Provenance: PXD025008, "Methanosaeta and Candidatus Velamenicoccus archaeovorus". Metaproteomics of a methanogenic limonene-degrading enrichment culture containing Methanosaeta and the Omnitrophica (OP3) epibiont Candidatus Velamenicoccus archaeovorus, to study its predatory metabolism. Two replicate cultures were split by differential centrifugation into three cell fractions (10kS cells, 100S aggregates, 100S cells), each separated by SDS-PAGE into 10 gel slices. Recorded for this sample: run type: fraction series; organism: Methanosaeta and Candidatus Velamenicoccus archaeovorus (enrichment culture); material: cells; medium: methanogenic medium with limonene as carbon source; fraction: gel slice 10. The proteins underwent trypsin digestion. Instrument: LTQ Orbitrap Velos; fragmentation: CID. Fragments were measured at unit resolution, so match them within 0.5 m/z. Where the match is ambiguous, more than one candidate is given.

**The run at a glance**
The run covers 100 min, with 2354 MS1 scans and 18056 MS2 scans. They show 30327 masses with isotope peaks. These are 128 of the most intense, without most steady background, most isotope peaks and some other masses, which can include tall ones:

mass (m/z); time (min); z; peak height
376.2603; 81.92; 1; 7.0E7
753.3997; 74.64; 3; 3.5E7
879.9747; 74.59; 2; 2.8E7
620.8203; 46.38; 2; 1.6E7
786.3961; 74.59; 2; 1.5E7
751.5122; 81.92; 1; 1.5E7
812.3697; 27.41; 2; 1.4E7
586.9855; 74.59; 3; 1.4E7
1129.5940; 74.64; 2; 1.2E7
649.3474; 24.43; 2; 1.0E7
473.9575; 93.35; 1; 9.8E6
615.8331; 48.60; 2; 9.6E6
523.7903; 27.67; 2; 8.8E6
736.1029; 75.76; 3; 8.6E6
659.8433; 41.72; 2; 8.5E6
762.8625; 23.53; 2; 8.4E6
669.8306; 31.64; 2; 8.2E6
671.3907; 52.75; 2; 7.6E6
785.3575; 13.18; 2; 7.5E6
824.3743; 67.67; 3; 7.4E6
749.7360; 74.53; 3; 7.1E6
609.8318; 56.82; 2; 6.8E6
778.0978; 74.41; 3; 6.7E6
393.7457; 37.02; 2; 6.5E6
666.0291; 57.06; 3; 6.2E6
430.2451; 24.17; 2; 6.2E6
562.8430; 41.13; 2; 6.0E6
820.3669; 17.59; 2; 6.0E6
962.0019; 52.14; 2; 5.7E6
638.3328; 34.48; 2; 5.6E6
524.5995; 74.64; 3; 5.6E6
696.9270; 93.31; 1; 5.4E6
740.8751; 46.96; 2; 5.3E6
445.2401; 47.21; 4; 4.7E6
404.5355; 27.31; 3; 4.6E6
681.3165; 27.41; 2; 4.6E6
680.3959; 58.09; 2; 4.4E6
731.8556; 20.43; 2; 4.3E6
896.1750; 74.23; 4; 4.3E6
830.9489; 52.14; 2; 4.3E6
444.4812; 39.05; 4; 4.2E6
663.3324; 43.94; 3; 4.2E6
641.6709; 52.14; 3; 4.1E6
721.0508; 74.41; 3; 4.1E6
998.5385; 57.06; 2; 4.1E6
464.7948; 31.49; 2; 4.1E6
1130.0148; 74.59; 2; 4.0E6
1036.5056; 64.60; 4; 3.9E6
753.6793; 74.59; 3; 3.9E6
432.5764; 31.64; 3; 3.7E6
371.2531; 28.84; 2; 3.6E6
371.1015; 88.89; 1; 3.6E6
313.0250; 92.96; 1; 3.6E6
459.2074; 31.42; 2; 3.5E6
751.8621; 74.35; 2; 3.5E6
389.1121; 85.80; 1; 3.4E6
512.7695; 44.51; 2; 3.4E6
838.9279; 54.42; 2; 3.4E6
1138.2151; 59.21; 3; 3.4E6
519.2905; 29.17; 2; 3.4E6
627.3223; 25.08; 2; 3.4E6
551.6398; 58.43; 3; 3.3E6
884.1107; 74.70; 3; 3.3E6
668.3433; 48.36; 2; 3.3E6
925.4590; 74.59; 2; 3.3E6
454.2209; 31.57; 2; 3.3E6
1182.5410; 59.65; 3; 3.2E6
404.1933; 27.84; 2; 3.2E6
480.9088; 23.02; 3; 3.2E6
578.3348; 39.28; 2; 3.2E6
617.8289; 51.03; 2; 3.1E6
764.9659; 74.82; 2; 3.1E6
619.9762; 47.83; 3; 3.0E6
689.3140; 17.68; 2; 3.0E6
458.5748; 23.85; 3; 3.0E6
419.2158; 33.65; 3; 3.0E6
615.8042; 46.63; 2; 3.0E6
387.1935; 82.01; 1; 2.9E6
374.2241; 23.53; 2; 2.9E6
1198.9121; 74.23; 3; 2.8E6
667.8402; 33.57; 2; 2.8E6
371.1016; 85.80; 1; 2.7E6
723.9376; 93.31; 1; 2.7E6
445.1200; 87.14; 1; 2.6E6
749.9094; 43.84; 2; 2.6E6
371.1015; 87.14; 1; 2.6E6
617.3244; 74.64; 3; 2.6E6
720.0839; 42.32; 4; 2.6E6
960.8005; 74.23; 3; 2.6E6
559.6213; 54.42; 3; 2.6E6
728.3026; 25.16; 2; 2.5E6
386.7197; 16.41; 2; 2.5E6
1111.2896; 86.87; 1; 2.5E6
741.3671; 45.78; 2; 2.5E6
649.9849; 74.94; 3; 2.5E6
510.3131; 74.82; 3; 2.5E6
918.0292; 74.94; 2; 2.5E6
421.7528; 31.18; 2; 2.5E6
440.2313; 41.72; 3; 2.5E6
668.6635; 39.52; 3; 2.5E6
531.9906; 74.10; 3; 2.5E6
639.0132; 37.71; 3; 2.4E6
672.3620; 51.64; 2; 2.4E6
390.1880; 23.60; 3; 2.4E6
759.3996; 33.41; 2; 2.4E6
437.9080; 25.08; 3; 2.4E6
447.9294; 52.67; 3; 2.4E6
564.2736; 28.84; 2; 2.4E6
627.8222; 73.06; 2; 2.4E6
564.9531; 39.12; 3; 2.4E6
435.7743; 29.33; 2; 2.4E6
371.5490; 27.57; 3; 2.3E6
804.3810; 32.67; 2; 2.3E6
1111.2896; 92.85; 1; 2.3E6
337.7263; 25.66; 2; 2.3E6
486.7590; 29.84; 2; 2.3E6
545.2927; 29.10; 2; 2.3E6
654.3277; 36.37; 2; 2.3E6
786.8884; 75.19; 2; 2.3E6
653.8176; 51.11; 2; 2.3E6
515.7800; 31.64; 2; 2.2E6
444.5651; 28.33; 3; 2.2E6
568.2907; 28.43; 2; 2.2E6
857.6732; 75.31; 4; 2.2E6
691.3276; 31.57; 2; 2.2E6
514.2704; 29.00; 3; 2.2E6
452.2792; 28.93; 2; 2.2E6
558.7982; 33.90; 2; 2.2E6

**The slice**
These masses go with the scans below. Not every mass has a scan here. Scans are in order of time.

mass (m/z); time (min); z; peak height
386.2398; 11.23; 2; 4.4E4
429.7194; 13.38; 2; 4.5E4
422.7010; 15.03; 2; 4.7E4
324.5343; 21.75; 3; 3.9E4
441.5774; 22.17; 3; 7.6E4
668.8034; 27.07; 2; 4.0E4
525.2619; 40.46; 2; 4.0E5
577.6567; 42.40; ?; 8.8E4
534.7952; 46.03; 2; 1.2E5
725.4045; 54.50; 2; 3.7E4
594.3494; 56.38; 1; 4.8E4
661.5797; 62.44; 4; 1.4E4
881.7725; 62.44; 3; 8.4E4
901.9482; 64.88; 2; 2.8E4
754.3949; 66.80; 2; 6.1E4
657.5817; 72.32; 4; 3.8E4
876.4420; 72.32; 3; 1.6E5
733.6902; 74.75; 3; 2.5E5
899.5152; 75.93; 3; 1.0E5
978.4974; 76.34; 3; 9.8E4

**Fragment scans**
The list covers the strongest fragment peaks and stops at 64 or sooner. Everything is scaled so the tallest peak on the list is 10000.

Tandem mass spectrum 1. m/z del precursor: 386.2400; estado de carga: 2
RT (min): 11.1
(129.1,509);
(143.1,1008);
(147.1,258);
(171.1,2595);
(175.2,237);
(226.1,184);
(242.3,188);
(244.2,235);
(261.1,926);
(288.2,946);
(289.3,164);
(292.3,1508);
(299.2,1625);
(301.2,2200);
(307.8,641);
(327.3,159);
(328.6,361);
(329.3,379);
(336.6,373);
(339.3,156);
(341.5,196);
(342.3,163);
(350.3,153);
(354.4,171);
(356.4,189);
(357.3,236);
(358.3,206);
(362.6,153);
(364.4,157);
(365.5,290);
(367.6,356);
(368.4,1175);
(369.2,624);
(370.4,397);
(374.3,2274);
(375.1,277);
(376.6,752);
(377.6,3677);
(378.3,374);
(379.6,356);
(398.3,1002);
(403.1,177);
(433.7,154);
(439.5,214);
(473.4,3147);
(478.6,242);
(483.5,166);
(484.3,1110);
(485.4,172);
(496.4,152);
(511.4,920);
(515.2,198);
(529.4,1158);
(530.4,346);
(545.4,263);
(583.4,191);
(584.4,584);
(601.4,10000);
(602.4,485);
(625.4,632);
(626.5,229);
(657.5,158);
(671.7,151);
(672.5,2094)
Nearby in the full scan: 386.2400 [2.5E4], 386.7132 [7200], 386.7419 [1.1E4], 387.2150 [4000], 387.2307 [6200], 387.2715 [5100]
First choice: VAQVINK, 0.99
What each peak is:
| m/z | ion |
|---|---|
| 129.1 | y1-H2O |
| 143.1 | a2 |
| 147.1 | y1 |
| 171.1 | b2 |
| 244.2 | y2-NH3 |
| 261.1 | y2 |
| 299.2 | b3 |
| 301.2 | y5^2 |
| 357.3 | y3-NH3 |
| 374.3 | y3 |
| 377.6 | p-H2O^2 |
| 398.3 | b4 |
| 473.4 | y4 |
| 511.4 | b5 |
| 584.4 | y5-NH3 |
| 601.4 | y5 |
| 602.4 | y5 13C |
| 625.4 | b6 |
| 626.5 | b6 13C |
| 672.5 | y6 |

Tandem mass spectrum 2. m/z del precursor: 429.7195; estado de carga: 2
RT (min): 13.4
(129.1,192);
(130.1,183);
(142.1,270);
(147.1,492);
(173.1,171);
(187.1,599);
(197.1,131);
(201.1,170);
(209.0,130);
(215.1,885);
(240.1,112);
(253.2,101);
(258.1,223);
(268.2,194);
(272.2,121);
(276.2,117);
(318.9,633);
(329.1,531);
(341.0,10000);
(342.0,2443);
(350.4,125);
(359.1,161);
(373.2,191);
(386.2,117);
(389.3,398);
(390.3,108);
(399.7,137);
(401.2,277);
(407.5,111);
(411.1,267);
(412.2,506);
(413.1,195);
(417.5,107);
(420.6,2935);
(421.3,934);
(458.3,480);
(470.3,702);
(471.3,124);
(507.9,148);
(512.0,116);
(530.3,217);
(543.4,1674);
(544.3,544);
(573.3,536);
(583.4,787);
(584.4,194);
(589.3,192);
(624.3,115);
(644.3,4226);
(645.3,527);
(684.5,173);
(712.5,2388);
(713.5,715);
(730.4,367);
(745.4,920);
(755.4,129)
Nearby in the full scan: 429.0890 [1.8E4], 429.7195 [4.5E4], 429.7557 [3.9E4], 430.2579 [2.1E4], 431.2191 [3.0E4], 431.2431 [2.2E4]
First choice: ITADEGPR, 0.99
What each peak is:
| m/z | ion |
|---|---|
| 187.1 | a2 |
| 215.1 | b2 |
| 258.1 | a3 |
| 329.1 | y3 |
| 401.2 | b4 |
| 420.6 | p-H2O^2 |
| 458.3 | y4 |
| 530.3 | b5 |
| 573.3 | y5 |
| 644.3 | y6 |
| 645.3 | y6 13C |
| 745.4 | y7 |

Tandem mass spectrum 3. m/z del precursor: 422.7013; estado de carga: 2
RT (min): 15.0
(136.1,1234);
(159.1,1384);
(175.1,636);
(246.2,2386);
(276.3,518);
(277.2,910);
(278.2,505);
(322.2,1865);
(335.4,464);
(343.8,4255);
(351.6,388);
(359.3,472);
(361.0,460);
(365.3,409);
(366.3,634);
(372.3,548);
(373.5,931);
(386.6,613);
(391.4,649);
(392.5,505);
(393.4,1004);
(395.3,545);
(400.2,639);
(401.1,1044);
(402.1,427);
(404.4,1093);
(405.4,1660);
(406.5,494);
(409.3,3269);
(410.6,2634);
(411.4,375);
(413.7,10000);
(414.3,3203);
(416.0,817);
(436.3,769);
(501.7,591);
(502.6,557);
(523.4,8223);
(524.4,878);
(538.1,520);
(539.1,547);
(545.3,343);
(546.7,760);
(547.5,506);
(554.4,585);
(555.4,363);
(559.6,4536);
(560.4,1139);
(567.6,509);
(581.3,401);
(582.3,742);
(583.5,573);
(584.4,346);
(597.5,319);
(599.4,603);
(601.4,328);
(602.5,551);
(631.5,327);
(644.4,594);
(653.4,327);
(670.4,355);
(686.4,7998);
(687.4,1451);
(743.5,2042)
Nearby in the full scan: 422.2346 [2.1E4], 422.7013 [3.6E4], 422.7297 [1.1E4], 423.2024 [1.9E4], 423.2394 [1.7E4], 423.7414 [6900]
First choice: TGYNYAR, 0.99
What each peak is:
| m/z | ion |
|---|---|
| 136.1 | Imm-Y |
| 159.1 | b2 |
| 246.2 | y2 |
| 322.2 | b3 |
| 343.8 | y5^2 |
| 391.4 | y3-H2O |
| 409.3 | y3 |
| 413.7 | p-H2O^2 |
| 436.3 | b4 |
| 523.4 | y4 |
| 524.4 | y4 13C |
| 581.3 | b5-H2O |
| 582.3 | b5-NH3 |
| 599.4 | b5 |
| 653.4 | b6-NH3 |
| 670.4 | b6 |
| 686.4 | y5 |
| 687.4 | y5 13C |
| 743.5 | y6 |

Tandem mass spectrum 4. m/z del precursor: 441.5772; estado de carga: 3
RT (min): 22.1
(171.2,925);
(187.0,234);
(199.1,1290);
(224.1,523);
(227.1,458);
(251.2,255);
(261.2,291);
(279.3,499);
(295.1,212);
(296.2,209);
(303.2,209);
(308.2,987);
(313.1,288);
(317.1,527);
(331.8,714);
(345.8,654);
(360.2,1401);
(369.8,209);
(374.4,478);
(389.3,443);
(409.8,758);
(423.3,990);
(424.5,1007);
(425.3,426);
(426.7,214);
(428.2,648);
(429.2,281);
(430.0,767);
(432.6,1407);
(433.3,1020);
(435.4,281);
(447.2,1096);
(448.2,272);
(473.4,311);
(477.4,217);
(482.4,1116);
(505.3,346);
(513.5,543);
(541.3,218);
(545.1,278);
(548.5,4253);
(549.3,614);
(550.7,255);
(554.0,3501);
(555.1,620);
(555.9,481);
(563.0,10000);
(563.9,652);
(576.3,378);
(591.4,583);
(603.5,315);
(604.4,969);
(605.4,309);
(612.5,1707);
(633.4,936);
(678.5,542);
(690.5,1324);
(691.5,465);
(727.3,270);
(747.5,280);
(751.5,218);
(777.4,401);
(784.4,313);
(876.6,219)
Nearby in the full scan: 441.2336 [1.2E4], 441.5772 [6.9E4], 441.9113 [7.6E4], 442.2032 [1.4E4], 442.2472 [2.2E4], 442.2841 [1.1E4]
First choice: VVVHVGVGESGQR, 0.99
What each peak is:
| m/z | ion |
|---|---|
| 171.2 | a2 |
| 199.1 | b2 |
| 303.2 | y2 |
| 308.2 | y6-H2O^2 |
| 317.1 | y6^2 |
| 345.8 | b7^2 |
| 360.2 | y3 |
| 374.4 | b8^2 |
| 435.4 | b4 |
| 447.2 | y4 |
| 448.2 | y4 13C |
| 482.4 | b10^2 |
| 554.0 | y11-H2O^2 |
| 563.0 | y11^2 |
| 576.3 | y5 |
| 591.4 | b6 |
| 612.5 | y12^2 |
| 633.4 | y6 |
| 690.5 | b7 |
| 691.5 | b7 13C |
| 747.5 | b8 |
| 876.6 | b9 |

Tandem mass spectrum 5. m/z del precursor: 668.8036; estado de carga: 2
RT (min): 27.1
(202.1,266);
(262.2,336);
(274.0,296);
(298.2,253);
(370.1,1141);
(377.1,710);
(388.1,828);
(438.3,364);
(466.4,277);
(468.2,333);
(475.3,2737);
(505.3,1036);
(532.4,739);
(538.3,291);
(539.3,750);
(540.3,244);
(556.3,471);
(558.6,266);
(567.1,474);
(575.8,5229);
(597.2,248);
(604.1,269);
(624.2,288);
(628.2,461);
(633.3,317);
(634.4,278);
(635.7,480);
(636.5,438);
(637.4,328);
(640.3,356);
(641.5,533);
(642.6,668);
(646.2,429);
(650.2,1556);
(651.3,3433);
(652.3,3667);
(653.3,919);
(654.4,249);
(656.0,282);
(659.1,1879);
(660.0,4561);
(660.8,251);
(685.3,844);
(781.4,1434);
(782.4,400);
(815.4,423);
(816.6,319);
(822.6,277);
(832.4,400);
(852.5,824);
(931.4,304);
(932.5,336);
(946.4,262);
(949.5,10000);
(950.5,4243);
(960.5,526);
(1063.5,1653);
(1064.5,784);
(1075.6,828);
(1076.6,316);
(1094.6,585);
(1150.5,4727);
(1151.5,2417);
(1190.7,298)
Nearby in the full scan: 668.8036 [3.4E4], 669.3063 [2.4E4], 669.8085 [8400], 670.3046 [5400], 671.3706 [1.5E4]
First choice: SVSNPAEFQDDK, 0.99
What each peak is:
| m/z | ion |
|---|---|
| 262.2 | y2 |
| 274.0 | b3 |
| 370.1 | b4-H2O |
| 377.1 | y3 |
| 388.1 | b4 |
| 468.2 | b5-NH3 |
| 475.3 | y8^2 |
| 505.3 | y4 |
| 532.4 | y9^2 |
| 538.3 | b6-H2O |
| 539.3 | b6-NH3 |
| 540.3 | b6-NH3 13C |
| 556.3 | b6 |
| 575.8 | y10^2 |
| 652.3 | y5 |
| 653.3 | y5 13C |
| 660.0 | p-H2O^2 |
| 685.3 | b7 |
| 781.4 | y6 |
| 782.4 | y6 13C |
| 815.4 | b8-NH3 |
| 832.4 | b8 |
| 852.5 | y7 |
| 931.4 | y8-H2O |
| 949.5 | y8 |
| 950.5 | y8 13C |
| 960.5 | b9 |
| 1063.5 | y9 |
| 1064.5 | y9 13C |
| 1075.6 | b10 |
| 1076.6 | b10 13C |
| 1150.5 | y10 |
| 1151.5 | y10 13C |
| 1190.7 | b11 |

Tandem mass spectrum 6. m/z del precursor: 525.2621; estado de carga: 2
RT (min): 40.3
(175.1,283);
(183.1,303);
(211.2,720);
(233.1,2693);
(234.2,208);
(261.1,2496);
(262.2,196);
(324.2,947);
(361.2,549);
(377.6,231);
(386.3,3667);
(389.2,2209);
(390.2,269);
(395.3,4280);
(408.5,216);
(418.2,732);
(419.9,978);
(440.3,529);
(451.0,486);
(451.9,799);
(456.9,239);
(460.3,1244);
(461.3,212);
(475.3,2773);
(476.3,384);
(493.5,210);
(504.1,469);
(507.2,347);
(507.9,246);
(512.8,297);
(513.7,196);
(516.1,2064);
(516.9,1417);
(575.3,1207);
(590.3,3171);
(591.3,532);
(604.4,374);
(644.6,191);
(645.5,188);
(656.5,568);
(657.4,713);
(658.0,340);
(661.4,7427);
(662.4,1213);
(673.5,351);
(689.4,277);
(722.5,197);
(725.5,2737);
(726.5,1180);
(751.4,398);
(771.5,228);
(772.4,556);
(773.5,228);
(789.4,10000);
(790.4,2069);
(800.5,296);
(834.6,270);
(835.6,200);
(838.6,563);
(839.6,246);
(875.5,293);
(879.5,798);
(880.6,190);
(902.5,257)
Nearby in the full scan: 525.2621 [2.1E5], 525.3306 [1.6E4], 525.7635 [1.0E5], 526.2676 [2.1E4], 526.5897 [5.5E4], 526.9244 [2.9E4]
First choice: FLQADGGWR, 0.99
What each peak is:
| m/z | ion |
|---|---|
| 175.1 | y1 |
| 233.1 | a2 |
| 261.1 | b2 |
| 386.3 | y7-H2O^2 |
| 389.2 | b3 |
| 390.2 | b3 13C |
| 395.3 | y7^2 |
| 418.2 | y3 |
| 460.3 | b4 |
| 461.3 | b4 13C |
| 475.3 | y4 |
| 476.3 | y4 13C |
| 516.1 | p-H2O^2 |
| 575.3 | b5 |
| 590.3 | y5 |
| 591.3 | y5 13C |
| 661.4 | y6 |
| 662.4 | y6 13C |
| 689.4 | b7 |
| 772.4 | y7-NH3 |
| 773.5 | y7-NH3 13C |
| 789.4 | y7 |
| 790.4 | y7 13C |
| 875.5 | b8 |
| 902.5 | y8 |

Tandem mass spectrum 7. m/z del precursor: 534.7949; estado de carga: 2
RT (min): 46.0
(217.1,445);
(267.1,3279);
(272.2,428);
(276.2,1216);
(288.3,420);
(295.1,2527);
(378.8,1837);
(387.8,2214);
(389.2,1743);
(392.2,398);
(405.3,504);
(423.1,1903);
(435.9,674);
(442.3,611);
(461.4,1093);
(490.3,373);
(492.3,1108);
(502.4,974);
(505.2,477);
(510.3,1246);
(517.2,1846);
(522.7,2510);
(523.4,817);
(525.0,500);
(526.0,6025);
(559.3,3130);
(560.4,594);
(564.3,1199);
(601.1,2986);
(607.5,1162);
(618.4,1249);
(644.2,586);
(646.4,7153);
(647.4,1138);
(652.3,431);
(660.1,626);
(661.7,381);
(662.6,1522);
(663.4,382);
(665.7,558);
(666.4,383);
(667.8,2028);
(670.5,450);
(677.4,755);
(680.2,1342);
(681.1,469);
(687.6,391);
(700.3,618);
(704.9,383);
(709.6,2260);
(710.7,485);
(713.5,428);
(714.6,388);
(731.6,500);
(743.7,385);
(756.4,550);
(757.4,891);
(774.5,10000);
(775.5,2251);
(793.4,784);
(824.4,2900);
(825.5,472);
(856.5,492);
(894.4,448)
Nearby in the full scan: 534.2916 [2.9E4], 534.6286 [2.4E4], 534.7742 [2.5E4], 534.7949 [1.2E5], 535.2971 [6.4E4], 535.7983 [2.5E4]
First choice: FFQSGLLTR, 0.99
What each peak is:
| m/z | ion |
|---|---|
| 267.1 | a2 |
| 276.2 | y2 |
| 295.1 | b2 |
| 378.8 | y7-H2O^2 |
| 387.8 | y7^2 |
| 389.2 | y3 |
| 405.3 | b3-H2O |
| 423.1 | b3 |
| 461.4 | y8^2 |
| 502.4 | y4 |
| 510.3 | b4 |
| 526.0 | p-H2O^2 |
| 559.3 | y5 |
| 560.4 | y5 13C |
| 646.4 | y6 |
| 647.4 | y6 13C |
| 680.2 | b6 |
| 681.1 | b6 13C |
| 756.4 | y7-H2O |
| 757.4 | y7-NH3 |
| 774.5 | y7 |
| 775.5 | y7 13C |
| 793.4 | b7 |
| 894.4 | b8 |

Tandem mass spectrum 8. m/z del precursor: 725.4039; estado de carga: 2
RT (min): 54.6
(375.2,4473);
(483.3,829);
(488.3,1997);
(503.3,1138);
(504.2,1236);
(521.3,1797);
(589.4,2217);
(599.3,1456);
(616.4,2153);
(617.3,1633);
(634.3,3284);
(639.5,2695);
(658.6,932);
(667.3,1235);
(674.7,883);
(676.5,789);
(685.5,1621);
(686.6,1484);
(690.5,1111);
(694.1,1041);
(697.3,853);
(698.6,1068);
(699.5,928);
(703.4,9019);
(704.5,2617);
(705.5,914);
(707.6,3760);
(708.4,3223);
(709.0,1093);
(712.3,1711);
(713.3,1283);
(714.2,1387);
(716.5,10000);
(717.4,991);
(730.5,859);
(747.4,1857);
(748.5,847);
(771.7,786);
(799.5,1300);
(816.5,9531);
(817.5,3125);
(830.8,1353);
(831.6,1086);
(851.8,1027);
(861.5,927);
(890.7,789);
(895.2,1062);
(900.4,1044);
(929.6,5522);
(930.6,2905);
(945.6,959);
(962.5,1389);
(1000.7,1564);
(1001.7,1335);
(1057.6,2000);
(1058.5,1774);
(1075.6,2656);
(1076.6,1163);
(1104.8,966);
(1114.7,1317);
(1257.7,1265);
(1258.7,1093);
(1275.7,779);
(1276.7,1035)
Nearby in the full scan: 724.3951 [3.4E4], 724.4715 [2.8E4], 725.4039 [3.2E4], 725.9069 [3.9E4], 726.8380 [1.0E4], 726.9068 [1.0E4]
First choice: ATYNALINTITVR, 0.75 or ATYNALLNTITVR, 0.20
Leucine and isoleucine cannot be told apart here.
What each peak is (top candidate):
| m/z | ion |
|---|---|
| 375.2 | y3 |
| 488.3 | y4 |
| 503.3 | b5-H2O |
| 504.2 | b5-NH3 |
| 521.3 | b5 |
| 589.4 | y5 |
| 616.4 | b6-H2O |
| 634.3 | b6 |
| 639.5 | y11^2 |
| 703.4 | y6 |
| 704.5 | y6 13C |
| 716.5 | p-H2O^2 |
| 747.4 | b7 |
| 748.5 | b7 13C |
| 816.5 | y7 |
| 817.5 | y7 13C |
| 861.5 | b8 |
| 929.6 | y8 |
| 930.6 | y8 13C |
| 945.6 | b9-NH3 |
| 962.5 | b9 |
| 1000.7 | y9 |
| 1057.6 | b10-H2O |
| 1075.6 | b10 |
| 1076.6 | b10 13C |
| 1114.7 | y10 |
| 1257.7 | b12-H2O |
| 1258.7 | b12-H2O 13C |
| 1275.7 | b12 |

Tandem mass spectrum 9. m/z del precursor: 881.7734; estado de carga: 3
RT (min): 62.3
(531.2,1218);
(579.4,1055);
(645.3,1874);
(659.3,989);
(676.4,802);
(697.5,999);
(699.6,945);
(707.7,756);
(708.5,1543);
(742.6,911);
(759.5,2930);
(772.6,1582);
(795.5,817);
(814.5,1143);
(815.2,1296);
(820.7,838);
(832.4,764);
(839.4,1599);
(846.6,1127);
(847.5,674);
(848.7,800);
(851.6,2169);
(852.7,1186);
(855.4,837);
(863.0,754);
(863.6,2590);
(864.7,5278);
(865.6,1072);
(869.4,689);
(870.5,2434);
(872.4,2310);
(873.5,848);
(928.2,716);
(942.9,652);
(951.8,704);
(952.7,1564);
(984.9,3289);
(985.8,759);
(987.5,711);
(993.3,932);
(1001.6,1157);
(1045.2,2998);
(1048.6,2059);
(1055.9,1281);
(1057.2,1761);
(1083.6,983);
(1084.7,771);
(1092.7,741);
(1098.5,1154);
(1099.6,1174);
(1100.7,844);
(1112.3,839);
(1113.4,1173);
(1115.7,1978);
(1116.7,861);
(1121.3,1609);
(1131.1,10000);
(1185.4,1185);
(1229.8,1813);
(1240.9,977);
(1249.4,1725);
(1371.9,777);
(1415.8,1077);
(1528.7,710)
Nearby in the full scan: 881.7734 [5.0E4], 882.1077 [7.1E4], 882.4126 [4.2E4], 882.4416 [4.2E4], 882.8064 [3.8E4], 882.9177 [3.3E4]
First choice: ALM(ox)QAQLNTLEGEINELNNQQQK, 0.99
What each peak is:
| m/z | ion |
|---|---|
| 531.2 | y4 or b5 |
| 645.3 | y5 |
| 659.3 | b6 |
| 759.5 | y6 |
| 772.6 | y13^2 or b7 |
| 855.4 | y7-NH3 |
| 869.4 | b8-NH3 |
| 872.4 | y7 |
| 873.5 | y7 13C |
| 942.9 | b17^2 |
| 987.5 | b9 |
| 993.3 | y17^2 |
| 1001.6 | y8 |
| 1057.2 | y18^2 or b19^2 |
| 1083.6 | b10-NH3 or y19-H2O^2 |
| 1092.7 | y19^2 |
| 1098.5 | y9-NH3 |
| 1112.3 | b20-H2O^2 |
| 1115.7 | y9 |
| 1116.7 | y9 13C |
| 1121.3 | b20^2 |
| 1185.4 | b21^2 |
| 1229.8 | b11 |
| 1249.4 | b22^2 |
| 1415.8 | b13 |
| 1528.7 | b14 |

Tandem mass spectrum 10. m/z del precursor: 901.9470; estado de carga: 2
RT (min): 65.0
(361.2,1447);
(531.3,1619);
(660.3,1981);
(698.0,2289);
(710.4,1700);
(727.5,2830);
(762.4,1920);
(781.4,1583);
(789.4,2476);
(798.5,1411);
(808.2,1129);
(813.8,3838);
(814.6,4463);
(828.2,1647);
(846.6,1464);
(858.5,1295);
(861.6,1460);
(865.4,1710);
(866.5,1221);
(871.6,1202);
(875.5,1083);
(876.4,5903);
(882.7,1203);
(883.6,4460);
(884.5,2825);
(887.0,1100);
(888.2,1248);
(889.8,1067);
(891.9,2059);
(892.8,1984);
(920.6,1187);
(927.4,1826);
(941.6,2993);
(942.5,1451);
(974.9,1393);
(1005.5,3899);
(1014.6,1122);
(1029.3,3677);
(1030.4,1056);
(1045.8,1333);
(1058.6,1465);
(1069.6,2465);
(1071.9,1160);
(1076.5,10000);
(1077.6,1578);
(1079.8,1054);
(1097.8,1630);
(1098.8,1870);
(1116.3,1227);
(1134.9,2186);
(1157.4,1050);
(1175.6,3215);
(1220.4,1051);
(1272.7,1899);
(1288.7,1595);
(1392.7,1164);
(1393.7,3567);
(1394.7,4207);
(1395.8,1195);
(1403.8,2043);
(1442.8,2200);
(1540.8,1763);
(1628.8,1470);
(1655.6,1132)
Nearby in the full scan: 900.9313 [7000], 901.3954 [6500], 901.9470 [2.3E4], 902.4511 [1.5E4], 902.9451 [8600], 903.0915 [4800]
First choice: TANIDLVAESEEGLWR, 0.99
What each peak is:
| m/z | ion |
|---|---|
| 361.2 | y2 |
| 531.3 | y4 |
| 660.3 | y5 |
| 710.4 | b7-NH3 |
| 727.5 | b7 |
| 781.4 | b8-NH3 |
| 789.4 | y6 |
| 798.5 | b8 |
| 858.5 | y7-H2O |
| 876.4 | y7 |
| 927.4 | b9 |
| 1005.5 | y8 |
| 1014.6 | b10 |
| 1058.6 | y9-H2O |
| 1076.5 | y9 |
| 1077.6 | y9 13C |
| 1175.6 | y10 |
| 1272.7 | b12 |
| 1288.7 | y11 |
| 1403.8 | y12 |
| 1442.8 | b14 |
| 1628.8 | b15 |

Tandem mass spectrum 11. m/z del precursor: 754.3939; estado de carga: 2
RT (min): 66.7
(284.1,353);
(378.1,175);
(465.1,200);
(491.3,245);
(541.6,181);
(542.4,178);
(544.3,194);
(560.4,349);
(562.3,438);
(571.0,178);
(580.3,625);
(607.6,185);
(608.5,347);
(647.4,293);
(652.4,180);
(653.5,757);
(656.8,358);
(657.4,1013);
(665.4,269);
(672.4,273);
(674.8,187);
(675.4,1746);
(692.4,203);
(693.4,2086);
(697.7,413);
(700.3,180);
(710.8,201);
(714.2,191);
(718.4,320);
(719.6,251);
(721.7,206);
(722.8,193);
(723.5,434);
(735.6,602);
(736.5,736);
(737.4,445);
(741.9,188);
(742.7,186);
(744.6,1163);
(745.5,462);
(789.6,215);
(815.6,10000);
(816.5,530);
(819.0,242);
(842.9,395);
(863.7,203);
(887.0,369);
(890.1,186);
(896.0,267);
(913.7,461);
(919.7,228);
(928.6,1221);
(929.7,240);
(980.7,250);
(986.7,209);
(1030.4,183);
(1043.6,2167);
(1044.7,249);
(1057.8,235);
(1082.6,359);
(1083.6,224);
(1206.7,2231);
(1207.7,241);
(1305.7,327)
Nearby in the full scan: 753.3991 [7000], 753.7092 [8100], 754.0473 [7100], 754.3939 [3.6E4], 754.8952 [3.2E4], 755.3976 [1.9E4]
First choice: TTVYDIPADMLIR, 0.99
What each peak is:
| m/z | ion |
|---|---|
| 562.3 | b5-H2O |
| 580.3 | b5 |
| 647.4 | y5 |
| 653.5 | y11^2 |
| 665.4 | a6 |
| 675.4 | b6-H2O |
| 693.4 | b6 |
| 718.4 | y6 |
| 815.6 | y7 |
| 816.5 | y7 13C |
| 928.6 | y8 |
| 929.7 | y8 13C |
| 1043.6 | y9 |
| 1044.7 | y9 13C |
| 1206.7 | y10 |
| 1207.7 | y10 13C |

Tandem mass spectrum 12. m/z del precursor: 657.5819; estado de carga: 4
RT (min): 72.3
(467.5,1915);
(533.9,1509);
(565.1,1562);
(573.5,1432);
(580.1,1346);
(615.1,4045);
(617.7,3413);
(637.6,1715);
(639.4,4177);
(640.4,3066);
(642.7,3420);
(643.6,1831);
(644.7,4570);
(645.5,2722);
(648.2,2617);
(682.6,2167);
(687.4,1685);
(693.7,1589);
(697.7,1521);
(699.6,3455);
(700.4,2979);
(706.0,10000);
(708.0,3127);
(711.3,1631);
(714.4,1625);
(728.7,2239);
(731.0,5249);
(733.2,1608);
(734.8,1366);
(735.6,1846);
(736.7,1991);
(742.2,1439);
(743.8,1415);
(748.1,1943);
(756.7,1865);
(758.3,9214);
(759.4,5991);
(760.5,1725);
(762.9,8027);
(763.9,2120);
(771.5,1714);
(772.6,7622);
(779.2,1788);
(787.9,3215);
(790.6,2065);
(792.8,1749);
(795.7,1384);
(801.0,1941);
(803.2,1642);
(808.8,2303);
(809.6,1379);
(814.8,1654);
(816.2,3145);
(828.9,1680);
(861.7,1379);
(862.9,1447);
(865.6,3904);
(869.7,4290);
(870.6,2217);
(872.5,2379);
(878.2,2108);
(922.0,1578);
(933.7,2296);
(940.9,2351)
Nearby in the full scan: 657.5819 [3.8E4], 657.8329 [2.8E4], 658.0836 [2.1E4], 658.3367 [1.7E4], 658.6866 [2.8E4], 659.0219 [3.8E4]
First choice: ALMQAQLNTLEGEINELNNQQQK, 0.90
What each peak is:
| m/z | ion |
|---|---|
| 708.0 | y12^2 |
| 772.6 | y13^2 |
| 828.9 | y14^2 |
| 872.5 | y7 |

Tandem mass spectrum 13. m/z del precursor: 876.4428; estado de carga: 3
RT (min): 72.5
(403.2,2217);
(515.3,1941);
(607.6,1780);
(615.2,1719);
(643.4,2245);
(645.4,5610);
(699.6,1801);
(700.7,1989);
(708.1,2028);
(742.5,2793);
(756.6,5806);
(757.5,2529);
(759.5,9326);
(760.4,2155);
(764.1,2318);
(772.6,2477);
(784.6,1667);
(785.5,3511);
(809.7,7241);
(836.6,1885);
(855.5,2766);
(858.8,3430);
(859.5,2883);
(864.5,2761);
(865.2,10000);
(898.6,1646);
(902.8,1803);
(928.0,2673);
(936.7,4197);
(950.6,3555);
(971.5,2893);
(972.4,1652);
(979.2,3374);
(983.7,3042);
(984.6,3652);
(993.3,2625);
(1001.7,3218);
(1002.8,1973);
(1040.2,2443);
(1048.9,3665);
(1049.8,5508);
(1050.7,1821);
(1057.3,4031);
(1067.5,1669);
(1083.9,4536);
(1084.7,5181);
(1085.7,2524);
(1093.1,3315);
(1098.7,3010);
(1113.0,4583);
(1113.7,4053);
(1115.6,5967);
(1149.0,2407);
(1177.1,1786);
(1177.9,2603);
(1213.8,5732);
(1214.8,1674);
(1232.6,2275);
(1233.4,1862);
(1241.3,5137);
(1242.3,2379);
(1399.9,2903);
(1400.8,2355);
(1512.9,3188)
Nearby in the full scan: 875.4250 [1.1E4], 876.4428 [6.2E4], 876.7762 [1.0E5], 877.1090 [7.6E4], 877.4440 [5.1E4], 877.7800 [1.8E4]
Relative to scan 9, the neutral mass is about 15.99 Da lighter. The peaks in common include that scan's y5, y6, y8, y9 and y17^2. Shifted by that mass: scan 9's b6 to 643.4, b9 to 971.5, b11 to 1213.8, b13 to 1399.9, b14 to 1512.9.
First choice: ALMQAQLNTLEGEINELNNQQQK, 0.99
What each peak is:
| m/z | ion |
|---|---|
| 403.2 | y3 |
| 515.3 | b5 |
| 607.6 | b11^2 |
| 615.2 | y10^2 |
| 643.4 | b6 |
| 645.4 | y5 |
| 700.7 | b13^2 |
| 708.1 | y12^2 |
| 742.5 | y6-NH3 |
| 756.6 | b7 |
| 757.5 | b7 13C |
| 759.5 | y6 |
| 760.4 | y6 13C |
| 772.6 | y13^2 |
| 855.5 | y7-NH3 |
| 936.7 | y16^2 |
| 971.5 | b9 |
| 972.4 | b9 13C |
| 993.3 | y17^2 |
| 1001.7 | y8 |
| 1002.8 | y8 13C |
| 1040.2 | b19-H2O^2 |
| 1057.3 | y18^2 |
| 1084.7 | b10 |
| 1085.7 | b10 13C |
| 1113.0 | b20^2 |
| 1115.6 | y9 |
| 1177.1 | b21^2 |
| 1213.8 | b11 |
| 1214.8 | b11 13C |
| 1241.3 | b22^2 |
| 1399.9 | b13 |
| 1400.8 | b13 13C |
| 1512.9 | b14 |

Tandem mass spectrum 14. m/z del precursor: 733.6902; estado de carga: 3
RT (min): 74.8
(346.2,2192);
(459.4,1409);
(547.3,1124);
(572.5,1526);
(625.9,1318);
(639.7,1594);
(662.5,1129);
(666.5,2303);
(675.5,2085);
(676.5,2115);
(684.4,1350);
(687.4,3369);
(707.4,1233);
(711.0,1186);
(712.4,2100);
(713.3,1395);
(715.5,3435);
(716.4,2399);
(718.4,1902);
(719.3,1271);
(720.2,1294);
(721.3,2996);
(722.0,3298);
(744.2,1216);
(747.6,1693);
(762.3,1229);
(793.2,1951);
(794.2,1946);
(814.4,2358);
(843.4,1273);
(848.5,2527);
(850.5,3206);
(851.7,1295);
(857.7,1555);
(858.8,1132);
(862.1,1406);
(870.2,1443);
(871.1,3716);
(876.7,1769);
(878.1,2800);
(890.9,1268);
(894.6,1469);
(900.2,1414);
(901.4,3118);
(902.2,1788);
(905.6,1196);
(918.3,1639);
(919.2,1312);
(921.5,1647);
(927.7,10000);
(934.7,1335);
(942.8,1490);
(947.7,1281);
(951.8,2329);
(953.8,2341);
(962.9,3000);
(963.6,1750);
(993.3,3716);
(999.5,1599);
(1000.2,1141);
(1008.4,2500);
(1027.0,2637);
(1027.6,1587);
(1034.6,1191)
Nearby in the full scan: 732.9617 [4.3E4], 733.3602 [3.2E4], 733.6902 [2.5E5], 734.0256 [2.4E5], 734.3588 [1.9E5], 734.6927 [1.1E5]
First choice: DGKFVEATWDEAYDLIAQK, 0.99
What each peak is:
| m/z | ion |
|---|---|
| 346.2 | y3 |
| 459.4 | y4 |
| 547.3 | b5 |
| 572.5 | y5 |
| 675.5 | b12^2 |
| 687.4 | y6 |
| 814.4 | b14^2 |
| 848.5 | b8 |
| 850.5 | y7 |
| 851.7 | y7 13C |
| 871.1 | b15^2 |
| 876.7 | y15^2 |
| 921.5 | y8 |
| 927.7 | b16^2 |
| 962.9 | b17^2 |
| 1027.0 | b18^2 |
| 1034.6 | b9 |

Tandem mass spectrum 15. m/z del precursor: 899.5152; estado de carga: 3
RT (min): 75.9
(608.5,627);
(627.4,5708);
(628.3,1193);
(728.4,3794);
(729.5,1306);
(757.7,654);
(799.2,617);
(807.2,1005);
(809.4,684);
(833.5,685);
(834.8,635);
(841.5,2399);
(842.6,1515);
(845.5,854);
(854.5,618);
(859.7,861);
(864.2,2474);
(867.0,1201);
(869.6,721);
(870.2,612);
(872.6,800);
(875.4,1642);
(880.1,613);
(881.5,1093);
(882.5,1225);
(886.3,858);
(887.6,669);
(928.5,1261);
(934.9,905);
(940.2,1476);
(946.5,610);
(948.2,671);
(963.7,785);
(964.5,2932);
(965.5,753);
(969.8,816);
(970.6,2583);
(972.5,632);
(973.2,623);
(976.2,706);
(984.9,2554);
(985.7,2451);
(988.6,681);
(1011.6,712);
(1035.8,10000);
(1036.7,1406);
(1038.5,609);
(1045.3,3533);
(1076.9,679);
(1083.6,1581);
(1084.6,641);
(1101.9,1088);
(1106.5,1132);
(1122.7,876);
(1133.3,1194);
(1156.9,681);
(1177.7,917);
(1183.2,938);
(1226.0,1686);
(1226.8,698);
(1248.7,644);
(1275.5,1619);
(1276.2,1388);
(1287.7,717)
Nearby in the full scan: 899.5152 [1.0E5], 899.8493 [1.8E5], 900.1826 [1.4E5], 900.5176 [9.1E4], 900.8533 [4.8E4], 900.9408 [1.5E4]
First choice: SMIYLGEVAPILGLGVIEITPVNAVK, 0.90
What each peak is:
| m/z | ion |
|---|---|
| 608.5 | b5 |
| 627.4 | y6 |
| 628.3 | y6 13C |
| 728.4 | y7 |
| 841.5 | y8 |
| 842.6 | y8 13C |
| 864.2 | b17^2 |
| 867.0 | y17^2 |
| 875.4 | b8-H2O |
| 928.5 | b18^2 |
| 946.5 | b9-H2O |
| 964.5 | b9 |
| 965.5 | b9 13C |
| 970.6 | y9 |
| 1035.8 | b20^2 |
| 1045.3 | y21^2 |
| 1083.6 | y10 |
| 1084.6 | y10 13C |
| 1101.9 | y22^2 |
| 1183.2 | y23^2 |
| 1276.2 | b25^2 |
| 1287.7 | b12 |

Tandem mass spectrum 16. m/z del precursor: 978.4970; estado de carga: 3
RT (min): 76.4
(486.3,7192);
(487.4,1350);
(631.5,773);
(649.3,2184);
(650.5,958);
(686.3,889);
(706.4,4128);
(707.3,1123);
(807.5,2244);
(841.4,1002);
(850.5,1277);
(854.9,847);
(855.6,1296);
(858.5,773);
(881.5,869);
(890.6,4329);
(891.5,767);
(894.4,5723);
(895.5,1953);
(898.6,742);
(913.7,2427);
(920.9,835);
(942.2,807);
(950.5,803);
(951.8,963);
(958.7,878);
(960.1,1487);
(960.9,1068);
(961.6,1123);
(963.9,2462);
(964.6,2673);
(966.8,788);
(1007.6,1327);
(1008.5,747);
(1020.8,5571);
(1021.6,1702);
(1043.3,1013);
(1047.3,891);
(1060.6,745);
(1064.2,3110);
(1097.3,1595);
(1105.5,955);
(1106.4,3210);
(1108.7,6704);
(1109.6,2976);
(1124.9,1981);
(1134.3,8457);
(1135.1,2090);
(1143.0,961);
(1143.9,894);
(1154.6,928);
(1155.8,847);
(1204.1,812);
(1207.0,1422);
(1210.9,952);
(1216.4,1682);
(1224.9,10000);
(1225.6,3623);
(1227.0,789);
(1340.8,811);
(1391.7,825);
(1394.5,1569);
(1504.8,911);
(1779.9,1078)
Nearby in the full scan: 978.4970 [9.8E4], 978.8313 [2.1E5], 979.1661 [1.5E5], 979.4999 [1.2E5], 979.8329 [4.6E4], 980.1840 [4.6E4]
First choice: VGAPLFTYMQPGEIFGAFLSTGYPELK, 0.99
What each peak is:
| m/z | ion |
|---|---|
| 486.3 | y4 |
| 487.4 | y4 13C |
| 649.3 | y5 |
| 686.3 | b7 |
| 706.4 | y6 |
| 707.3 | y6 13C |
| 807.5 | y7 |
| 854.9 | b16^2 |
| 881.5 | b17-H2O^2 |
| 890.6 | b17^2 |
| 894.4 | y8 |
| 895.5 | y8 13C |
| 913.7 | y17^2 |
| 963.9 | b18^2 |
| 1007.6 | y9 |
| 1008.5 | y9 13C |
| 1020.8 | b19^2 |
| 1043.3 | y19^2 |
| 1064.2 | b20^2 |
| 1105.5 | b21-H2O^2 |
| 1108.7 | b10 |
| 1109.6 | b10 13C |
| 1124.9 | y20^2 |
| 1134.3 | b22-H2O^2 |
| 1143.0 | b22^2 |
| 1154.6 | y10 |
| 1155.8 | y10 13C |
| 1224.9 | b23^2 |
| 1225.6 | y11 |
| 1391.7 | b13 |
| 1394.5 | b26^2 |
| 1504.8 | b14 |
| 1779.9 | b17 |

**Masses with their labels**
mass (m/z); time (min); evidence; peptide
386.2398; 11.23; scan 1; VAQVINK
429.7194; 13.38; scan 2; ITADEGPR
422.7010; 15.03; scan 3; TGYNYAR
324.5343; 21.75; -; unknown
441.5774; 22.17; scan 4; VVVHVGVGESGQR
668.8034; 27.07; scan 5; SVSNPAEFQDDK
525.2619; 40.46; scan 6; FLQADGGWR
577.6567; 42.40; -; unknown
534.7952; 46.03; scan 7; FFQSGLLTR
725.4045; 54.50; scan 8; ATYNALINTITVR (I or L uncertain)
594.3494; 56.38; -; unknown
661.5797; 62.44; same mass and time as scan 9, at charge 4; ALM(ox)QAQLNTLEGEINELNNQQQK
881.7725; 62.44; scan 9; ALM(ox)QAQLNTLEGEINELNNQQQK
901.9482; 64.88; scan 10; TANIDLVAESEEGLWR
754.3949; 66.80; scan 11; TTVYDIPADMLIR
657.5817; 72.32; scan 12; ALMQAQLNTLEGEINELNNQQQK
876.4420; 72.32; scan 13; ALMQAQLNTLEGEINELNNQQQK
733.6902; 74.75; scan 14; DGKFVEATWDEAYDLIAQK
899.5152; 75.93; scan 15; SMIYLGEVAPILGLGVIEITPVNAVK
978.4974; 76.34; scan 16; VGAPLFTYMQPGEIFGAFLSTGYPELK